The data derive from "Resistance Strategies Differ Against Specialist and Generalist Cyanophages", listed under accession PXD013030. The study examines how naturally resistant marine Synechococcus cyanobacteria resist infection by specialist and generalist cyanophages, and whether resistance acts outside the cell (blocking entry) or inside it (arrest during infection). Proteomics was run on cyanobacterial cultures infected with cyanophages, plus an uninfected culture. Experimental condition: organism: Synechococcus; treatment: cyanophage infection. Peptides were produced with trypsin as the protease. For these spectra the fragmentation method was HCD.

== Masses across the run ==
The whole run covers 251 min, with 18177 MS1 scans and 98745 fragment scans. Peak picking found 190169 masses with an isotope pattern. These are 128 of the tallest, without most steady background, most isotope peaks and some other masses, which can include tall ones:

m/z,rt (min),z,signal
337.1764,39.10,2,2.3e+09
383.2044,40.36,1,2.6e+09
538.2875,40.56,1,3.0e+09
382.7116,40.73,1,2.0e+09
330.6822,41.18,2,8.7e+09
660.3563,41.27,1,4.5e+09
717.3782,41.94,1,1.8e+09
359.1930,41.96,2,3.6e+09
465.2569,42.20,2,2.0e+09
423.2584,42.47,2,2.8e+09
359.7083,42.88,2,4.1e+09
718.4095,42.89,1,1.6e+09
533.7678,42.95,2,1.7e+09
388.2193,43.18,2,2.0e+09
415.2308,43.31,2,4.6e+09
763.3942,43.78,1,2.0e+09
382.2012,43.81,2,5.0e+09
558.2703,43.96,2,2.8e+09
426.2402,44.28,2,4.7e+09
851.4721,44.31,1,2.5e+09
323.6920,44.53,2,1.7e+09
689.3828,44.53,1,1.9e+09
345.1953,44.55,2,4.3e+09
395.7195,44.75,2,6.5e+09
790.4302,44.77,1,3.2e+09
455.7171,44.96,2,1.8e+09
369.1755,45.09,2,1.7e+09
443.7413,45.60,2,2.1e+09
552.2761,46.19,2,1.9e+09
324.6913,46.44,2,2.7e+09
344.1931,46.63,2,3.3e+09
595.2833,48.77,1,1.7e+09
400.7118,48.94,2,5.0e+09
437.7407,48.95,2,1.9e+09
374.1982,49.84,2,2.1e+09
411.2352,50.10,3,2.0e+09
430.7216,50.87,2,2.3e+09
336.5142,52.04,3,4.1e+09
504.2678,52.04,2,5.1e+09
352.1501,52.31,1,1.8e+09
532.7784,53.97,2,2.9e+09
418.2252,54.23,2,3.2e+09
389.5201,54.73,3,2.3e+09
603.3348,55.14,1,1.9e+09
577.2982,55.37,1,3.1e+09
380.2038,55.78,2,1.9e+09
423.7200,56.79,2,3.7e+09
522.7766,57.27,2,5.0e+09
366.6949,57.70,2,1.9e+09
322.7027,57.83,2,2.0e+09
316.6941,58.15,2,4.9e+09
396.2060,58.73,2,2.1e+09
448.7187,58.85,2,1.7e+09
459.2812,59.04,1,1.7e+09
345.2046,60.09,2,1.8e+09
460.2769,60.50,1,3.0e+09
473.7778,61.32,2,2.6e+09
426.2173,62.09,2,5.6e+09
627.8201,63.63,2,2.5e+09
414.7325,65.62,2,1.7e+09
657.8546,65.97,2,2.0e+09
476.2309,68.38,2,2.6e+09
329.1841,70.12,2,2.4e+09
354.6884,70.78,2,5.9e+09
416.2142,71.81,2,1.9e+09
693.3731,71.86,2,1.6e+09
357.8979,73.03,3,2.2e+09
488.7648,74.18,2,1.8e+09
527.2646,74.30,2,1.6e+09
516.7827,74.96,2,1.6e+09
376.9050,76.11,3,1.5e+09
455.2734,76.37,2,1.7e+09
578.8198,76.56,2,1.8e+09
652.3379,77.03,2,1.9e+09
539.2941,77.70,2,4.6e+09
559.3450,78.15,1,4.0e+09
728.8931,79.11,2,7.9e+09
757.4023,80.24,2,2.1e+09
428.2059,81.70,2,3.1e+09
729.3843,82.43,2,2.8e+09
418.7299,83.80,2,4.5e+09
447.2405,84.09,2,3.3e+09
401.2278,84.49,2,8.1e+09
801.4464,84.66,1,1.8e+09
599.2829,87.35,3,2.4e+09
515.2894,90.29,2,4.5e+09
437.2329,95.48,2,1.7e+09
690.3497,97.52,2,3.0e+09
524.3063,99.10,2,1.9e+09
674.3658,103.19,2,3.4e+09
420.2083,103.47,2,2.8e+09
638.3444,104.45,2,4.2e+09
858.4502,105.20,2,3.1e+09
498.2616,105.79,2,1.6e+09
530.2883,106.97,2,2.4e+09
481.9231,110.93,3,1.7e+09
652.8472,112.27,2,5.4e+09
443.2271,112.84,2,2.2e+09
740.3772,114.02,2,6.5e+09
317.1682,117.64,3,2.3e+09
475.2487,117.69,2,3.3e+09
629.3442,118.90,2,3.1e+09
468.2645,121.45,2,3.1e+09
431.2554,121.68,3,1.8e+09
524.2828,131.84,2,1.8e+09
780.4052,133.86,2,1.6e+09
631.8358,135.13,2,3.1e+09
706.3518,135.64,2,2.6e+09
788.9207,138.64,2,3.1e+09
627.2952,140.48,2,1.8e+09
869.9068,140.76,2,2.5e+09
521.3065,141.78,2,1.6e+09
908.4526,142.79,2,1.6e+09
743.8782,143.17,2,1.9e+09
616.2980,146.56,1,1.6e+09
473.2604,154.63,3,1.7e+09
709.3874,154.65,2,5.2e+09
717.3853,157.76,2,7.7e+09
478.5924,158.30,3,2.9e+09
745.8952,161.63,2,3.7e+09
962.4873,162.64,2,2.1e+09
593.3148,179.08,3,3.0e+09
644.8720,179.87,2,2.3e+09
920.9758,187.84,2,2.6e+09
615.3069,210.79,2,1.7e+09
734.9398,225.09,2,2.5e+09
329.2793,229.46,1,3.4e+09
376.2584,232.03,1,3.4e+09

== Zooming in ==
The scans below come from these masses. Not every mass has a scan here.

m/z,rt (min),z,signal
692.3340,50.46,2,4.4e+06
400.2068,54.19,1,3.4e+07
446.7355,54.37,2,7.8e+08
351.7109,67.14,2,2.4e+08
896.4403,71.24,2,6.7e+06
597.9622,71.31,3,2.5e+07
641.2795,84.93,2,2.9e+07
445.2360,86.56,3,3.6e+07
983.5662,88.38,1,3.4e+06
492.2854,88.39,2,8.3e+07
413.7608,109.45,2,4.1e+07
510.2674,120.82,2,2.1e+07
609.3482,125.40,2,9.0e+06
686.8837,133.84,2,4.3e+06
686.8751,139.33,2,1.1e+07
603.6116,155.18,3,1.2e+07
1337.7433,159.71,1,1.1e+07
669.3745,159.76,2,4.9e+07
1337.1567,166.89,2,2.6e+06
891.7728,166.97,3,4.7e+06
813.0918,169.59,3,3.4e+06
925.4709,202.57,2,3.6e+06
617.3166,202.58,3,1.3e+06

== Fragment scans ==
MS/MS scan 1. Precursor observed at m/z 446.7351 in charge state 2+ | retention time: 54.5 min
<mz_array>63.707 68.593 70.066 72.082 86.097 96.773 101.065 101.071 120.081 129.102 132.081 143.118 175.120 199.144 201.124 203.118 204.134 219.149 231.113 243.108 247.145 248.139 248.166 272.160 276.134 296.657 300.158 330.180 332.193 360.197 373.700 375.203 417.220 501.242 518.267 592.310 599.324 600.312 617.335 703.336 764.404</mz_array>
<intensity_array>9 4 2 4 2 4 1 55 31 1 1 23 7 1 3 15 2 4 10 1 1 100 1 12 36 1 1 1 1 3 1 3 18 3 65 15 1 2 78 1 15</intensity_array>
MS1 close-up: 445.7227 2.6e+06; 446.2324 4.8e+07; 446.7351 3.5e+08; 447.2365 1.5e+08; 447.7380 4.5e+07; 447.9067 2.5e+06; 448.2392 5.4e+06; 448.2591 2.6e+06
Matched peaks: 175.12 (y1) | 360.20 (y3) | 417.22 (y4) | 518.27 (y5) | 617.34 (y6) | 764.40 (y7) | 276.13 (b2) | 375.20 (b3) | 501.24 (y5-NH3) | 599.32 (y6-H2O) | 600.31 (y6-NH3) | 373.70 (y7-H2O(2+)) | 101.07 (a1) | 248.14 (a2) | 201.12 (internal-VT) | 219.15 (internal-FV-CO) | 243.11 (internal-GGQ) | 247.15 (internal-FV) | 72.08 (V immonium) | 120.08 (F immonium)
Candidate sequences:
* [+57.0215]-AFVTGGQR - leaning, 80%
* another sequence or form - doubtful, 20%

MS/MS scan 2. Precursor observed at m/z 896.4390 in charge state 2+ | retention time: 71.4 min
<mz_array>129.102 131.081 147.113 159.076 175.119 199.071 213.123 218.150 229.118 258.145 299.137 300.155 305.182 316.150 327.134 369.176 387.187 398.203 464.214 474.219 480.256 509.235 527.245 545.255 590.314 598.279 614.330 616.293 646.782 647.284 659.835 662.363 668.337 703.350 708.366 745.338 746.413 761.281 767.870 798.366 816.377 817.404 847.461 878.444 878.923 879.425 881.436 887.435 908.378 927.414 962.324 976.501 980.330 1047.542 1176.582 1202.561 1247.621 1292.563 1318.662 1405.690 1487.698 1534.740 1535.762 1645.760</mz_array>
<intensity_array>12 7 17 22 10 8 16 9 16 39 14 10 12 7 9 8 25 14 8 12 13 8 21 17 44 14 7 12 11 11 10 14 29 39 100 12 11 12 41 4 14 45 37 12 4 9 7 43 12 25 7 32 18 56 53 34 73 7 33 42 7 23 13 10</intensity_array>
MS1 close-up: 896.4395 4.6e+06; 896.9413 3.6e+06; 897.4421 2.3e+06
Matched peaks: 147.11 (y1) | 218.15 (y2) | 305.18 (y3) | 590.31 (y6) | 746.41 (y7) | 847.46 (y8) | 976.50 (y9) | 1047.54 (y10) | 1176.58 (y11) | 1247.62 (y12) | 1318.66 (y13) | 659.84 (y13(2+)) | 1405.69 (y14) | 703.35 (y14(2+)) | 1534.74 (y15) | 767.87 (y15(2+)) | 817.40 (y16(2+)) | 159.08 (b2) | 258.15 (b3) | 387.19 (b4) | 474.22 (b5) | 545.26 (b6) | 616.29 (b7) | 745.34 (b8) | 816.38 (b9) | 1202.56 (b12) | 1487.70 (b15) | 1645.76 (b17) | 129.10 (y1-H2O) | 369.18 (b4-H2O) | 527.25 (b6-H2O) | 598.28 (b7-H2O) | 798.37 (b9-H2O) | 131.08 (a2) | 887.44 (precursor-H2O(2+)) | 229.12 (internal-VE) | 300.16 (internal-AVE) | 316.15 (internal-VES)
Candidate sequences:
* SAVESAAEAETRPSTSAK - confident, 99%

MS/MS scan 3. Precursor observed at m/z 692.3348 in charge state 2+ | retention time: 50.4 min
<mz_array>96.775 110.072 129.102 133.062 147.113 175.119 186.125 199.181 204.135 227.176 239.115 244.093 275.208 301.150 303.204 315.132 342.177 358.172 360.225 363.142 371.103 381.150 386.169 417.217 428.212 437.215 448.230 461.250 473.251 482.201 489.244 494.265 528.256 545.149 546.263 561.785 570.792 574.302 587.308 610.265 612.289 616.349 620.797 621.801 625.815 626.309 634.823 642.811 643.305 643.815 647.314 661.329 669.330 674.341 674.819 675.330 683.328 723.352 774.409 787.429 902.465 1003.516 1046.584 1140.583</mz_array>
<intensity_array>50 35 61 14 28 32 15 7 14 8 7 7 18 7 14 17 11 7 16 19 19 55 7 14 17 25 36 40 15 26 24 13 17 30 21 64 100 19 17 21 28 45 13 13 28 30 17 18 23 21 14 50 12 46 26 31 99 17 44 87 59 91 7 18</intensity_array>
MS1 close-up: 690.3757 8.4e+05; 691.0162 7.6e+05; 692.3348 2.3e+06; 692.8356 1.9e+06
Matched peaks: 175.12 (y1) | 473.25 (y5) | 574.30 (y6) | 661.33 (y7) | 774.41 (y8) | 902.47 (y9) | 1003.52 (y10) | 1140.58 (y11) | 570.79 (y11(2+)) | 634.82 (y12(2+)) | 244.09 (b2) | 381.15 (b3) | 482.20 (b4) | 610.27 (b5) | 723.35 (b6) | 342.18 (y3-NH3) | 643.31 (y7-H2O) | 561.79 (y11-H2O(2+)) | 625.82 (y12-H2O(2+)) | 626.31 (y12-NH3(2+)) | 363.14 (b3-H2O) | 683.33 (precursor-H2O(2+)) | 239.12 (internal-HT) | 110.07 (H immonium)
Candidate sequences:
* DQHTQLSTGGPSR - confident, 99%

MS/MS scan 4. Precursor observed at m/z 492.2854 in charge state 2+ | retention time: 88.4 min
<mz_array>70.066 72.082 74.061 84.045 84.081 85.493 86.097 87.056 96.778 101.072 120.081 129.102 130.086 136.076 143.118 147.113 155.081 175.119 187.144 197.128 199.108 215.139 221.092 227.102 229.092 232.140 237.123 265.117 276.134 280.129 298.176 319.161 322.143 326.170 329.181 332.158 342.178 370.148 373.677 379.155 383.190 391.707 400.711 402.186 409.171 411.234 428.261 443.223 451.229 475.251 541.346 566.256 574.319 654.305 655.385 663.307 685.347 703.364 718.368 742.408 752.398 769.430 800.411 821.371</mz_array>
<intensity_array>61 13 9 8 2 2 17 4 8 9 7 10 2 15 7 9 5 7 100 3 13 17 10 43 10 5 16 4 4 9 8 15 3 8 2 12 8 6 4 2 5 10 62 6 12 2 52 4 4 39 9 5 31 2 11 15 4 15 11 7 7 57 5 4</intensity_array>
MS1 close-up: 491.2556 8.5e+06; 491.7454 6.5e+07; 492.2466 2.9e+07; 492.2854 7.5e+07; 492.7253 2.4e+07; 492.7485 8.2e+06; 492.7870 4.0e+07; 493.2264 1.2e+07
Matched peaks: 175.12 (y1) | 232.14 (y2) | 428.26 (y4) | 541.35 (y5) | 655.39 (y6) | 769.43 (y7) | 215.14 (b2) | 329.18 (b3) | 443.22 (b4) | 411.23 (y4-NH3) | 752.40 (y7-NH3) | 197.13 (b2-H2O) | 74.06 (a1) | 187.14 (a2) | 229.09 (internal-NN) | 342.18 (internal-INN) | 70.07 (P immonium) | 72.08 (V immonium) | 86.10 (L/I immonium) | 87.06 (N immonium)
Candidate sequences:
* TINNLPVGR - confident, 99%

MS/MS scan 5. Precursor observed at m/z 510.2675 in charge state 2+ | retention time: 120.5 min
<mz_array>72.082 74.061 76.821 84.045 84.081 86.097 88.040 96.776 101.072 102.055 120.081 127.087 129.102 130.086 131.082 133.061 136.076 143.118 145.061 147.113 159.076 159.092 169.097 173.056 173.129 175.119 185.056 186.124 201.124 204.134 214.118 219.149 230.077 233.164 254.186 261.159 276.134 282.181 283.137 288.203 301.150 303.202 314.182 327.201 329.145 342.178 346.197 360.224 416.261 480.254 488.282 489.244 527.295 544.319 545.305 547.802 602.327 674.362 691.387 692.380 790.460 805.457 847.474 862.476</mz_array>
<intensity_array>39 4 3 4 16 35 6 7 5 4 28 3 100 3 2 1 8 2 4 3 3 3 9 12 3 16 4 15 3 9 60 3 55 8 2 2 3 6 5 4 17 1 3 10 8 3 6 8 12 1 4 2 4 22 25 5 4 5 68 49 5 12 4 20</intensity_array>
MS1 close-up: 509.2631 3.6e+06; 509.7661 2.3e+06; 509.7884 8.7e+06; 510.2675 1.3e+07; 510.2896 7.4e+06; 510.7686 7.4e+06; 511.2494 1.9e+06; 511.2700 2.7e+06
Matched peaks: 175.12 (y1) | 288.20 (y2) | 416.26 (y3) | 544.32 (y4) | 691.39 (y5) | 346.20 (y5(2+)) | 790.46 (y6) | 847.47 (y7) | 173.06 (b2) | 230.08 (b3) | 329.15 (b4) | 527.30 (y4-NH3) | 674.36 (y5-NH3) | 88.04 (a1) | 145.06 (a2) | 301.15 (a4) | 214.12 (internal-GGV) | 276.13 (internal-FQ) | 72.08 (V immonium) | 84.05 (Q-NH3 immonium) | 86.10 (L/I immonium) | 101.07 (Q immonium) | 120.08 (F immonium)
Candidate sequences:
* DGGVFQQLR - confident, 99%

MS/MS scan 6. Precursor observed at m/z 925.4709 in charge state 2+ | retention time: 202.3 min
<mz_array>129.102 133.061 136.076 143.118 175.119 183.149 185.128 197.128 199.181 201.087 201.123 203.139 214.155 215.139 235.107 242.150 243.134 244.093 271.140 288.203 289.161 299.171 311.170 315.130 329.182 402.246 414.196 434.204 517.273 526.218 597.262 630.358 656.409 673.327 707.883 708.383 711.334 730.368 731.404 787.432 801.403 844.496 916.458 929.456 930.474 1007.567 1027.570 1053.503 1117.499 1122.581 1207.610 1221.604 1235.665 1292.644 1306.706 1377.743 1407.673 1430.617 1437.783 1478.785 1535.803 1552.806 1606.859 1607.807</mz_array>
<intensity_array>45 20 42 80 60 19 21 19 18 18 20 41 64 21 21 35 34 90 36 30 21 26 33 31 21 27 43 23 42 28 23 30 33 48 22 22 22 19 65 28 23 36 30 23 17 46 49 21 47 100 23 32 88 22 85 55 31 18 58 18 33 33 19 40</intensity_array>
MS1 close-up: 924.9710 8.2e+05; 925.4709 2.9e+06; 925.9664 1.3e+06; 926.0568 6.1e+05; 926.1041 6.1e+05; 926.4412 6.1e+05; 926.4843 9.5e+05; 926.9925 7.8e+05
Matched peaks: 175.12 (y1) | 289.16 (y2) | 402.25 (y3) | 517.27 (y4) | 630.36 (y5) | 731.40 (y6) | 844.50 (y7) | 1122.58 (y9) | 1235.67 (y10) | 1306.71 (y11) | 1377.74 (y12) | 1478.79 (y13) | 1535.80 (y14) | 1606.86 (y15) | 244.09 (b2) | 315.13 (b3) | 597.26 (b7-H2O) | 711.33 (b8-NH3) | 916.46 (precursor-H2O(2+)) | 185.13 (internal-AL) | 197.13 (internal-LT-H2O) | 215.14 (internal-LT) | 136.08 (Y immonium)
Candidate sequences:
* DQAGTAALDYLTLDINR - confident, 99%

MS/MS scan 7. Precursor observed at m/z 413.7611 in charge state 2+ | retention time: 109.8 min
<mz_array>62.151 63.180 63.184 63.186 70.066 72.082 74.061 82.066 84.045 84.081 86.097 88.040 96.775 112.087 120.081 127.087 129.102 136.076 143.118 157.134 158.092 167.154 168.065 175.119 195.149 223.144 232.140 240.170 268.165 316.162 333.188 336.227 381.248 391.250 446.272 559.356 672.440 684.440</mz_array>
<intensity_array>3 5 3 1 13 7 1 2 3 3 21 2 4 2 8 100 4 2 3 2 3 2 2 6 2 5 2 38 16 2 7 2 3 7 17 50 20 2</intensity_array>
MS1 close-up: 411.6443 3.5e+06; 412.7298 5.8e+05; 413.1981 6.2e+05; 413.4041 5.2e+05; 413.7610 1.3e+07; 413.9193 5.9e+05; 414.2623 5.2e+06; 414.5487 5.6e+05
Matched peaks: 175.12 (y1) | 232.14 (y2) | 333.19 (y3) | 446.27 (y4) | 559.36 (y5) | 672.44 (y6) | 268.17 (b2) | 381.25 (b3) | 158.09 (y1-NH3) | 316.16 (y3-NH3) | 127.09 (a1) | 240.17 (a2) | 70.07 (P immonium) | 74.06 (T immonium) | 86.10 (L/I immonium) | 112.09 (R-NH3 immonium)
Candidate sequences:
* [+57.0215]-PLLLTGR - tentative, 45%
* [+57.0215]-PLILTGR - tentative, 45%
These differ only by I and L, which have the same mass.

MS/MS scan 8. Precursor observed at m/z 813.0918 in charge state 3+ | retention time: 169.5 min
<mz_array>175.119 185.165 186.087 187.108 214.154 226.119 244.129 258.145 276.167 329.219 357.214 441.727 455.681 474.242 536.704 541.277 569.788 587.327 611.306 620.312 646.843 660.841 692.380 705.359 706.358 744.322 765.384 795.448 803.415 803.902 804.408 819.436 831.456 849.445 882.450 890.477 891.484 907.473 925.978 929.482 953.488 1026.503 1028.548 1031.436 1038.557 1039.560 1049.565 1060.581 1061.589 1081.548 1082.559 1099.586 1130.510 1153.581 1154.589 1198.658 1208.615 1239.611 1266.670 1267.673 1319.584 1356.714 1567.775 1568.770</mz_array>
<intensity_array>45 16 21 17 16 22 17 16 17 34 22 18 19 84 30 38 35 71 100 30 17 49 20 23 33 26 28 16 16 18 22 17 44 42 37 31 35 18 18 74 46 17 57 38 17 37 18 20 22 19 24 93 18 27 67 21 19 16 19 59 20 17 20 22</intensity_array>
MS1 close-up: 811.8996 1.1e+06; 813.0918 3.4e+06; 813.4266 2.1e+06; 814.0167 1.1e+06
Matched peaks: 175.12 (y1) | 474.24 (y4) | 587.33 (y5) | 929.48 (y8) | 1028.55 (y9) | 1099.59 (y10) | 1198.66 (y11) | 1356.71 (y13) | 849.45 (y17(2+)) | 882.45 (b8) | 441.73 (b8(2+)) | 953.49 (b9) | 1081.55 (b10) | 541.28 (b10(2+)) | 569.79 (b11(2+)) | 1239.61 (b12) | 620.31 (b12(2+)) | 705.36 (b14(2+)) | 925.98 (b18(2+)) | 1082.56 (y10-NH3) | 1153.58 (y22-H2O(2+)) | 611.31 (b12-H2O(2+)) | 660.84 (b13-H2O(2+)) | 803.42 (b16-H2O(2+)) | 803.90 (b16-NH3(2+)) | 186.09 (internal-QG) | 226.12 (internal-TAA-H2O) | 244.13 (internal-TAA) | 258.15 (internal-GTV) | 804.41 (b16-NH3(2+) M+1)
Candidate sequences:
* LM[+15.9949]LAH[+57.0215]TAAAQGTVAVDNILGQNR - tentative, 40%
* [+57.0215]-LM[+15.9949]LAHTAAAQGTVAVDNILGQNR - doubtful, 10%
* another sequence or form - tentative, 50%
Positional isomers that this scan does not fully resolve.

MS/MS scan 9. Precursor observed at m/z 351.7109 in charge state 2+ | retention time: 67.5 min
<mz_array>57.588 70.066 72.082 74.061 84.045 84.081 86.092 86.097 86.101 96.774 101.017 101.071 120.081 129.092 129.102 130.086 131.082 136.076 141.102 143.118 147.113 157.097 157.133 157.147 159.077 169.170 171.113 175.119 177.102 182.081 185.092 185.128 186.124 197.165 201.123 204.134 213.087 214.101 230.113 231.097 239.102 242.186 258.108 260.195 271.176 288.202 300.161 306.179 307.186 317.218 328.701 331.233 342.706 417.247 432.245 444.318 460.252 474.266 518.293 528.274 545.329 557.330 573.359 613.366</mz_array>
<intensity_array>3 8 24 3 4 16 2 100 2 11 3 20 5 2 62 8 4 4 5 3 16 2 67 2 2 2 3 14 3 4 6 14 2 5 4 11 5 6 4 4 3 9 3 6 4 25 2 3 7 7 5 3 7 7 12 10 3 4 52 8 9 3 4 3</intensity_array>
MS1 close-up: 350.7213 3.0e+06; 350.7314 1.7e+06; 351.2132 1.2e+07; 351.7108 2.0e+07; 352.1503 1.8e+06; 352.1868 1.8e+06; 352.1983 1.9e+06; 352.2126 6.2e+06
Matched peaks: nothing assigned
Candidate sequences: unidentified

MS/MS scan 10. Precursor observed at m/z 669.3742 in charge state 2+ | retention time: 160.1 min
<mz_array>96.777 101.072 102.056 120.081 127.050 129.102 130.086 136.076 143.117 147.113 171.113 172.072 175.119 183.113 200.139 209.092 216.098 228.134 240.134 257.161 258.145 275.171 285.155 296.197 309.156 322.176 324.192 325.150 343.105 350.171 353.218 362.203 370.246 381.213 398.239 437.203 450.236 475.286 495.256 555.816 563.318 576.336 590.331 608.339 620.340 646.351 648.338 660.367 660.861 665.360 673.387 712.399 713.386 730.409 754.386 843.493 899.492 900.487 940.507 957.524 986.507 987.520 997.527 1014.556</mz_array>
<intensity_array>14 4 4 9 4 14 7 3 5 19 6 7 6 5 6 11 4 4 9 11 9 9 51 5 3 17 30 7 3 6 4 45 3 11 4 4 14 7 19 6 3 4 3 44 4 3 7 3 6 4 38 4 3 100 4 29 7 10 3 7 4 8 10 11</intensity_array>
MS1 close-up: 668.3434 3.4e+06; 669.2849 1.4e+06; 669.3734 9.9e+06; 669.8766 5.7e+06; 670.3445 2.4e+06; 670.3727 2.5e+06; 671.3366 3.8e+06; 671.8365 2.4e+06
Matched peaks: 147.11 (y1) | 275.17 (y2) | 362.20 (y3) | 475.29 (y4) | 576.34 (y5) | 673.39 (y6) | 730.41 (y7) | 843.49 (y8) | 1014.56 (y10) | 324.19 (b3) | 381.21 (b4) | 495.26 (b5) | 608.34 (b6) | 665.36 (b7) | 129.10 (y1-H2O) | 130.09 (y1-NH3) | 257.16 (y2-H2O) | 258.15 (y2-NH3) | 712.40 (y7-H2O) | 713.39 (y7-NH3) | 940.51 (y9-NH3) | 997.53 (y10-NH3) | 555.82 (y11-NH3(2+)) | 590.33 (b6-H2O) | 648.34 (b7-NH3) | 183.11 (a2) | 296.20 (a3) | 353.22 (a4) | 660.37 (precursor-H2O(2+)) | 660.86 (precursor-NH3(2+)) | 143.12 (internal-LG-CO) | 171.11 (internal-LG) | 172.07 (internal-GN) | 200.14 (internal-NL-CO) | 216.10 (internal-SQ) | 228.13 (internal-NL) | 285.16 (internal-LGN) | 398.24 (internal-LGNL) | 101.07 (Q immonium)
Candidate sequences:
* [-17.0265]-QVLGNLGPTISQK - confident, 99%

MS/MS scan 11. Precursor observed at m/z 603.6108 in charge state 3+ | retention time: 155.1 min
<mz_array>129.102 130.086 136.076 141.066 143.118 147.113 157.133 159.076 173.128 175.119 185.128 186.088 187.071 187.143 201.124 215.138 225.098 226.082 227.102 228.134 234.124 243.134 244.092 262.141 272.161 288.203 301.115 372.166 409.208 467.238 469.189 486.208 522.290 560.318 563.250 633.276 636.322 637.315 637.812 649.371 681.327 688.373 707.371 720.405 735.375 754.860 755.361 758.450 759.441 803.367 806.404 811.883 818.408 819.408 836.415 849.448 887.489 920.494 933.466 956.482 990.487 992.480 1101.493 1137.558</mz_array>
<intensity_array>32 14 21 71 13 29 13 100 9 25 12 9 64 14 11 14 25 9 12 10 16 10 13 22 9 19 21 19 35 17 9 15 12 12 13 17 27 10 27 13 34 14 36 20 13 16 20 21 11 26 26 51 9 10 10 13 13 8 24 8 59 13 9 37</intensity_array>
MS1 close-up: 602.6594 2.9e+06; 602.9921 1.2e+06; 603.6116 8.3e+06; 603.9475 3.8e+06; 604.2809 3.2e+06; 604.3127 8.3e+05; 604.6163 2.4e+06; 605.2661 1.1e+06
Matched peaks: 147.11 (y1) | 262.14 (y2) | 409.21 (y3) | 522.29 (y4) | 707.37 (y6) | 836.42 (y7) | 933.47 (y8) | 467.24 (y8(2+)) | 990.49 (y9) | 1137.56 (y10) | 637.81 (y11(2+)) | 681.33 (y12(2+)) | 754.86 (y13(2+)) | 811.88 (y14(2+)) | 187.07 (b2) | 301.12 (b3) | 129.10 (y1-H2O) | 130.09 (y1-NH3) | 818.41 (y7-H2O) | 803.37 (y14-NH3(2+)) | 159.08 (a2) | 186.09 (internal-AN) | 225.10 (internal-SH) | 226.08 (internal-EN-H2O) | 227.10 (internal-PE) | 228.13 (internal-NL) | 244.09 (internal-EN) | 372.17 (internal-FSH) | 486.21 (internal-NFSH) | 755.36 (y13(2+) M+1)
Candidate sequences:
* GENFSHFGPEANLFDK - confident, 99%

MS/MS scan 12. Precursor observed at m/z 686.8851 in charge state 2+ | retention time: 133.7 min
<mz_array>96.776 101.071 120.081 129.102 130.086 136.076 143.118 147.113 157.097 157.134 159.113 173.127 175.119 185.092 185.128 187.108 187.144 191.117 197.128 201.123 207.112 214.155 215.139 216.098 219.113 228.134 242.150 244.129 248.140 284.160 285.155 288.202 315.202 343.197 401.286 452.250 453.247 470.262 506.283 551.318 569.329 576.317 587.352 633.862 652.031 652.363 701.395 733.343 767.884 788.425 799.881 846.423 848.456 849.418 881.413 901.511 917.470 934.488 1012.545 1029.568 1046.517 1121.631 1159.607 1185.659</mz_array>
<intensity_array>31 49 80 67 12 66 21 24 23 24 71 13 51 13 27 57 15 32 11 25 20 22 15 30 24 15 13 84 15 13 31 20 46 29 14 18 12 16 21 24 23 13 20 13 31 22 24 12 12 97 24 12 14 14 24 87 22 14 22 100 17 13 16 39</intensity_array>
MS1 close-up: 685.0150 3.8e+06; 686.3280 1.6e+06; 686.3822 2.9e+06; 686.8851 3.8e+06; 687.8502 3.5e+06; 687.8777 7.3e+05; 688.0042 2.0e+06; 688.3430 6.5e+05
Matched peaks: 175.12 (y1) | 288.20 (y2) | 401.29 (y3) | 587.35 (y5) | 701.40 (y6) | 788.43 (y7) | 901.51 (y8) | 1029.57 (y9) | 1185.66 (y11) | 187.11 (b2) | 244.13 (b3) | 343.20 (b4) | 1012.55 (y9-NH3) | 506.28 (y9-H2O(2+)) | 633.86 (y12-H2O(2+)) | 453.25 (b5-H2O) | 159.11 (a2) | 315.20 (a4) | 129.10 (internal-VG-CO) | 157.10 (internal-VG) | 173.13 (internal-LS-CO) | 201.12 (internal-LS) | 214.16 (internal-QL-CO) | 228.13 (internal-VQ) | 242.15 (internal-QL) | 285.16 (internal-GVQ) | 101.07 (Q immonium)
Candidate sequences:
* SVGVQLSNGELIR picked at isotope +1 - confident, 99%

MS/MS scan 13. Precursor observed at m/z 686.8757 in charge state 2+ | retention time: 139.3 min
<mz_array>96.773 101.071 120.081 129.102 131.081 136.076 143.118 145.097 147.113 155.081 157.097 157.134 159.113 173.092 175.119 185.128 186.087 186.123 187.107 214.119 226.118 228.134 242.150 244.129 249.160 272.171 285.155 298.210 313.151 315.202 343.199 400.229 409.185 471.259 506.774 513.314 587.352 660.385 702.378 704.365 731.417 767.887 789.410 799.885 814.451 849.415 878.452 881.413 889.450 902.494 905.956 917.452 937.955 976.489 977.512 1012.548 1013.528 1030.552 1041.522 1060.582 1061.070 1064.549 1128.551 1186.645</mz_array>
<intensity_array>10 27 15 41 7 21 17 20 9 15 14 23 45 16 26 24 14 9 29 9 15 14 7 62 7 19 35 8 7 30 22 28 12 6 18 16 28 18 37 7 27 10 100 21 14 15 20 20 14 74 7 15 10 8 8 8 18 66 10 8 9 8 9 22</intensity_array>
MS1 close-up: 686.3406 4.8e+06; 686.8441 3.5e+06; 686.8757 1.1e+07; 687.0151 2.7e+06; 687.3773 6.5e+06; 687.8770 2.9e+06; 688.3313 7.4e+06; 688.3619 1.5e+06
Matched peaks: 175.12 (y1) | 587.35 (y5) | 702.38 (y6) | 789.41 (y7) | 902.49 (y8) | 1030.55 (y9) | 1186.65 (y11) | 187.11 (b2) | 244.13 (b3) | 343.20 (b4) | 471.26 (b5) | 1012.55 (y9-H2O) | 1013.53 (y9-NH3) | 506.77 (y9-H2O(2+)) | 226.12 (b3-H2O) | 159.11 (a2) | 315.20 (a4) | 129.10 (internal-VG-CO) | 157.10 (internal-VG) | 228.13 (internal-VQ) | 242.15 (internal-QL) | 285.16 (internal-GVQ) | 101.07 (Q immonium)
Candidate sequences:
* SVGVQLSN[+0.9840]GELIR - confident, 99%

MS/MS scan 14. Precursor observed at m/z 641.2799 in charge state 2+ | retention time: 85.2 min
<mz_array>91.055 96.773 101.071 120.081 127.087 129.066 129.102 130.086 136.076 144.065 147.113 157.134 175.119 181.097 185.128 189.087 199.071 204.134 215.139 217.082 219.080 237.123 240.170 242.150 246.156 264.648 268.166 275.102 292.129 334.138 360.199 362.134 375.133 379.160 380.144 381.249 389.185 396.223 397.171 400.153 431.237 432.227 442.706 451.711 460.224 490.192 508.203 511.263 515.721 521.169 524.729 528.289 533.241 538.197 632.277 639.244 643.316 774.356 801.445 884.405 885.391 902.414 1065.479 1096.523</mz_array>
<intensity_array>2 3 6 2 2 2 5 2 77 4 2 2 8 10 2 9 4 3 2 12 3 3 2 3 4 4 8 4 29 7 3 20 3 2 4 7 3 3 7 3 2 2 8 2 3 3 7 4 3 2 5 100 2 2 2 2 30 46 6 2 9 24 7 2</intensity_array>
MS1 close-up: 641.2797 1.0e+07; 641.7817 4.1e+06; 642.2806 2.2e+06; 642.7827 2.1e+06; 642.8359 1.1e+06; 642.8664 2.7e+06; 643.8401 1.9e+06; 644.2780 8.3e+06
Matched peaks: 175.12 (y1) | 246.16 (y2) | 360.20 (y3) | 431.24 (y4) | 528.29 (y5) | 264.65 (y5(2+)) | 643.32 (y6) | 774.36 (y7) | 902.41 (y8) | 451.71 (y8(2+)) | 1065.48 (y9) | 533.24 (y9(2+)) | 217.08 (b2) | 380.14 (b3) | 508.20 (b4) | 639.24 (b5) | 511.26 (y5-NH3) | 884.41 (y8-H2O) | 885.39 (y8-NH3) | 442.71 (y8-H2O(2+)) | 524.73 (y9-NH3(2+)) | 199.07 (b2-H2O) | 362.13 (b3-H2O) | 490.19 (b4-H2O) | 189.09 (a2) | 632.28 (precursor-H2O(2+)) | 292.13 (internal-YQ) | 375.13 (internal-QMD) | 538.20 (internal-YQMD) | 101.07 (Q immonium) | 136.08 (Y immonium)
Candidate sequences:
* DTYQMDPANAR - confident, 99%

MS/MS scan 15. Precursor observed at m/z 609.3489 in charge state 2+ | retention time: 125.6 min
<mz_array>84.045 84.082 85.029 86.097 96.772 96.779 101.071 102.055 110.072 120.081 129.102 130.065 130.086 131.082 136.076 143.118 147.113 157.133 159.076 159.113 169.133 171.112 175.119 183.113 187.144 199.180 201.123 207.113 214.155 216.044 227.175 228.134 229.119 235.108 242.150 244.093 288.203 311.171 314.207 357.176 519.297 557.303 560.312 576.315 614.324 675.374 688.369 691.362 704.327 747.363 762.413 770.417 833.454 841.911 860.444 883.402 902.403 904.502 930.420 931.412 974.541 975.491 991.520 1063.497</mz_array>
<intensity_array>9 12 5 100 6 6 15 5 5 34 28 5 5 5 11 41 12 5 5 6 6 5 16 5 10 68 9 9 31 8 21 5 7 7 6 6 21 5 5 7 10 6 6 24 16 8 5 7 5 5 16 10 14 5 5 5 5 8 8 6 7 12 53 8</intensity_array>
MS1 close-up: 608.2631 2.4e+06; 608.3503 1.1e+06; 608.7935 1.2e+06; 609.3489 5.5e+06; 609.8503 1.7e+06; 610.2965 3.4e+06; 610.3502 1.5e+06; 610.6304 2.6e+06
Matched peaks: 147.11 (y1) | 519.30 (y4) | 576.32 (y5) | 675.37 (y6) | 762.41 (y7) | 833.45 (y8) | 991.52 (y10) | 227.18 (b2) | 314.21 (b3) | 129.10 (y1-H2O) | 130.09 (y1-NH3) | 199.18 (a2) | 131.08 (internal-SA-CO) | 159.08 (internal-SA) | 183.11 (internal-IS-H2O) | 201.12 (internal-IS) | 84.05 (Q-NH3 immonium) | 84.08 (K-NH3 immonium) | 86.10 (L/I immonium) | 101.07 (Q immonium) | 120.08 (F immonium)
Candidate sequences:
* LISAASVGPQFK - confident, 99%

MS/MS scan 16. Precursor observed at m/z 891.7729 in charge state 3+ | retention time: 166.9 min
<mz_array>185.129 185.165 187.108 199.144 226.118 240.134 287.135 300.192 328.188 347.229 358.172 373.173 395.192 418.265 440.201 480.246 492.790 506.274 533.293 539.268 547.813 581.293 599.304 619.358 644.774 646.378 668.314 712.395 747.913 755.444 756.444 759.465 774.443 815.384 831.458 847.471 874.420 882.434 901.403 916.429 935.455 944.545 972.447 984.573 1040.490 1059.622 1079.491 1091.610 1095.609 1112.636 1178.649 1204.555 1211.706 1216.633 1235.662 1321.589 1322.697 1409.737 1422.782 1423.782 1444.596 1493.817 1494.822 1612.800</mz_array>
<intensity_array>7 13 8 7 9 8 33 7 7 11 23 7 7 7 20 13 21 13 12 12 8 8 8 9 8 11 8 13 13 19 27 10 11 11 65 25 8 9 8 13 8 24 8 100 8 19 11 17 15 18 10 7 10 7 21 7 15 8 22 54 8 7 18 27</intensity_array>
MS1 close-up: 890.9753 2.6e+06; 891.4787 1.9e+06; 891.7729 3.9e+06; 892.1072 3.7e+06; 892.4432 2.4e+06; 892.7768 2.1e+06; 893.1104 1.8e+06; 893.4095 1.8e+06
Matched peaks: 533.29 (y5) | 646.38 (y6) | 759.47 (y7) | 984.57 (y9) | 492.79 (y9(2+)) | 1112.64 (y10) | 1211.71 (y11) | 199.14 (b2) | 300.19 (b3) | 901.40 (b8) | 972.45 (b9) | 1095.61 (y10-NH3) | 547.81 (y10-H2O(2+)) | 1444.60 (b15-H2O)
Candidate sequences:
* VVTWGDNEAGGDSSSVQPQLLTGVEK - fairly confident, 90%

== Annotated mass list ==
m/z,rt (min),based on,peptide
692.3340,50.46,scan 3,DQHTQLSTGGPSR
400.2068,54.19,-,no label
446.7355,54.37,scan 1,[+57.0215]-AFVTGGQR (uncertain)
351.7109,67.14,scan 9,no label
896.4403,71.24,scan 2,SAVESAAEAETRPSTSAK
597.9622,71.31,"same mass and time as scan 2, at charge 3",SAVESAAEAETRPSTSAK
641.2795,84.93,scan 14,DTYQMDPANAR
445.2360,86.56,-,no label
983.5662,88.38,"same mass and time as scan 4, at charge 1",TINNLPVGR
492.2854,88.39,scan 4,TINNLPVGR
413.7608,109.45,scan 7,[+57.0215]-PLLLTGR (I or L uncertain)
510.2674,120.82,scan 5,DGGVFQQLR
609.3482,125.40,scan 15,LISAASVGPQFK
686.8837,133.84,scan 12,SVGVQLSNGELIR picked at isotope +1
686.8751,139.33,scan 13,SVGVQLSN[+0.9840]GELIR
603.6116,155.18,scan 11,GENFSHFGPEANLFDK
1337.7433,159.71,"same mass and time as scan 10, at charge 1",[-17.0265]-QVLGNLGPTISQK
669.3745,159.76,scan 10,[-17.0265]-QVLGNLGPTISQK
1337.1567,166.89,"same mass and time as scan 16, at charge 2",VVTWGDNEAGGDSSSVQPQLLTGVEK
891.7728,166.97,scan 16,VVTWGDNEAGGDSSSVQPQLLTGVEK
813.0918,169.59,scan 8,LM[+15.9949]LAH[+57.0215]TAAAQGTVAVDNILGQNR (only a guess)
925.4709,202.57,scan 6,DQAGTAALDYLTLDINR
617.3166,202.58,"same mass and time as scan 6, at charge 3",DQAGTAALDYLTLDINR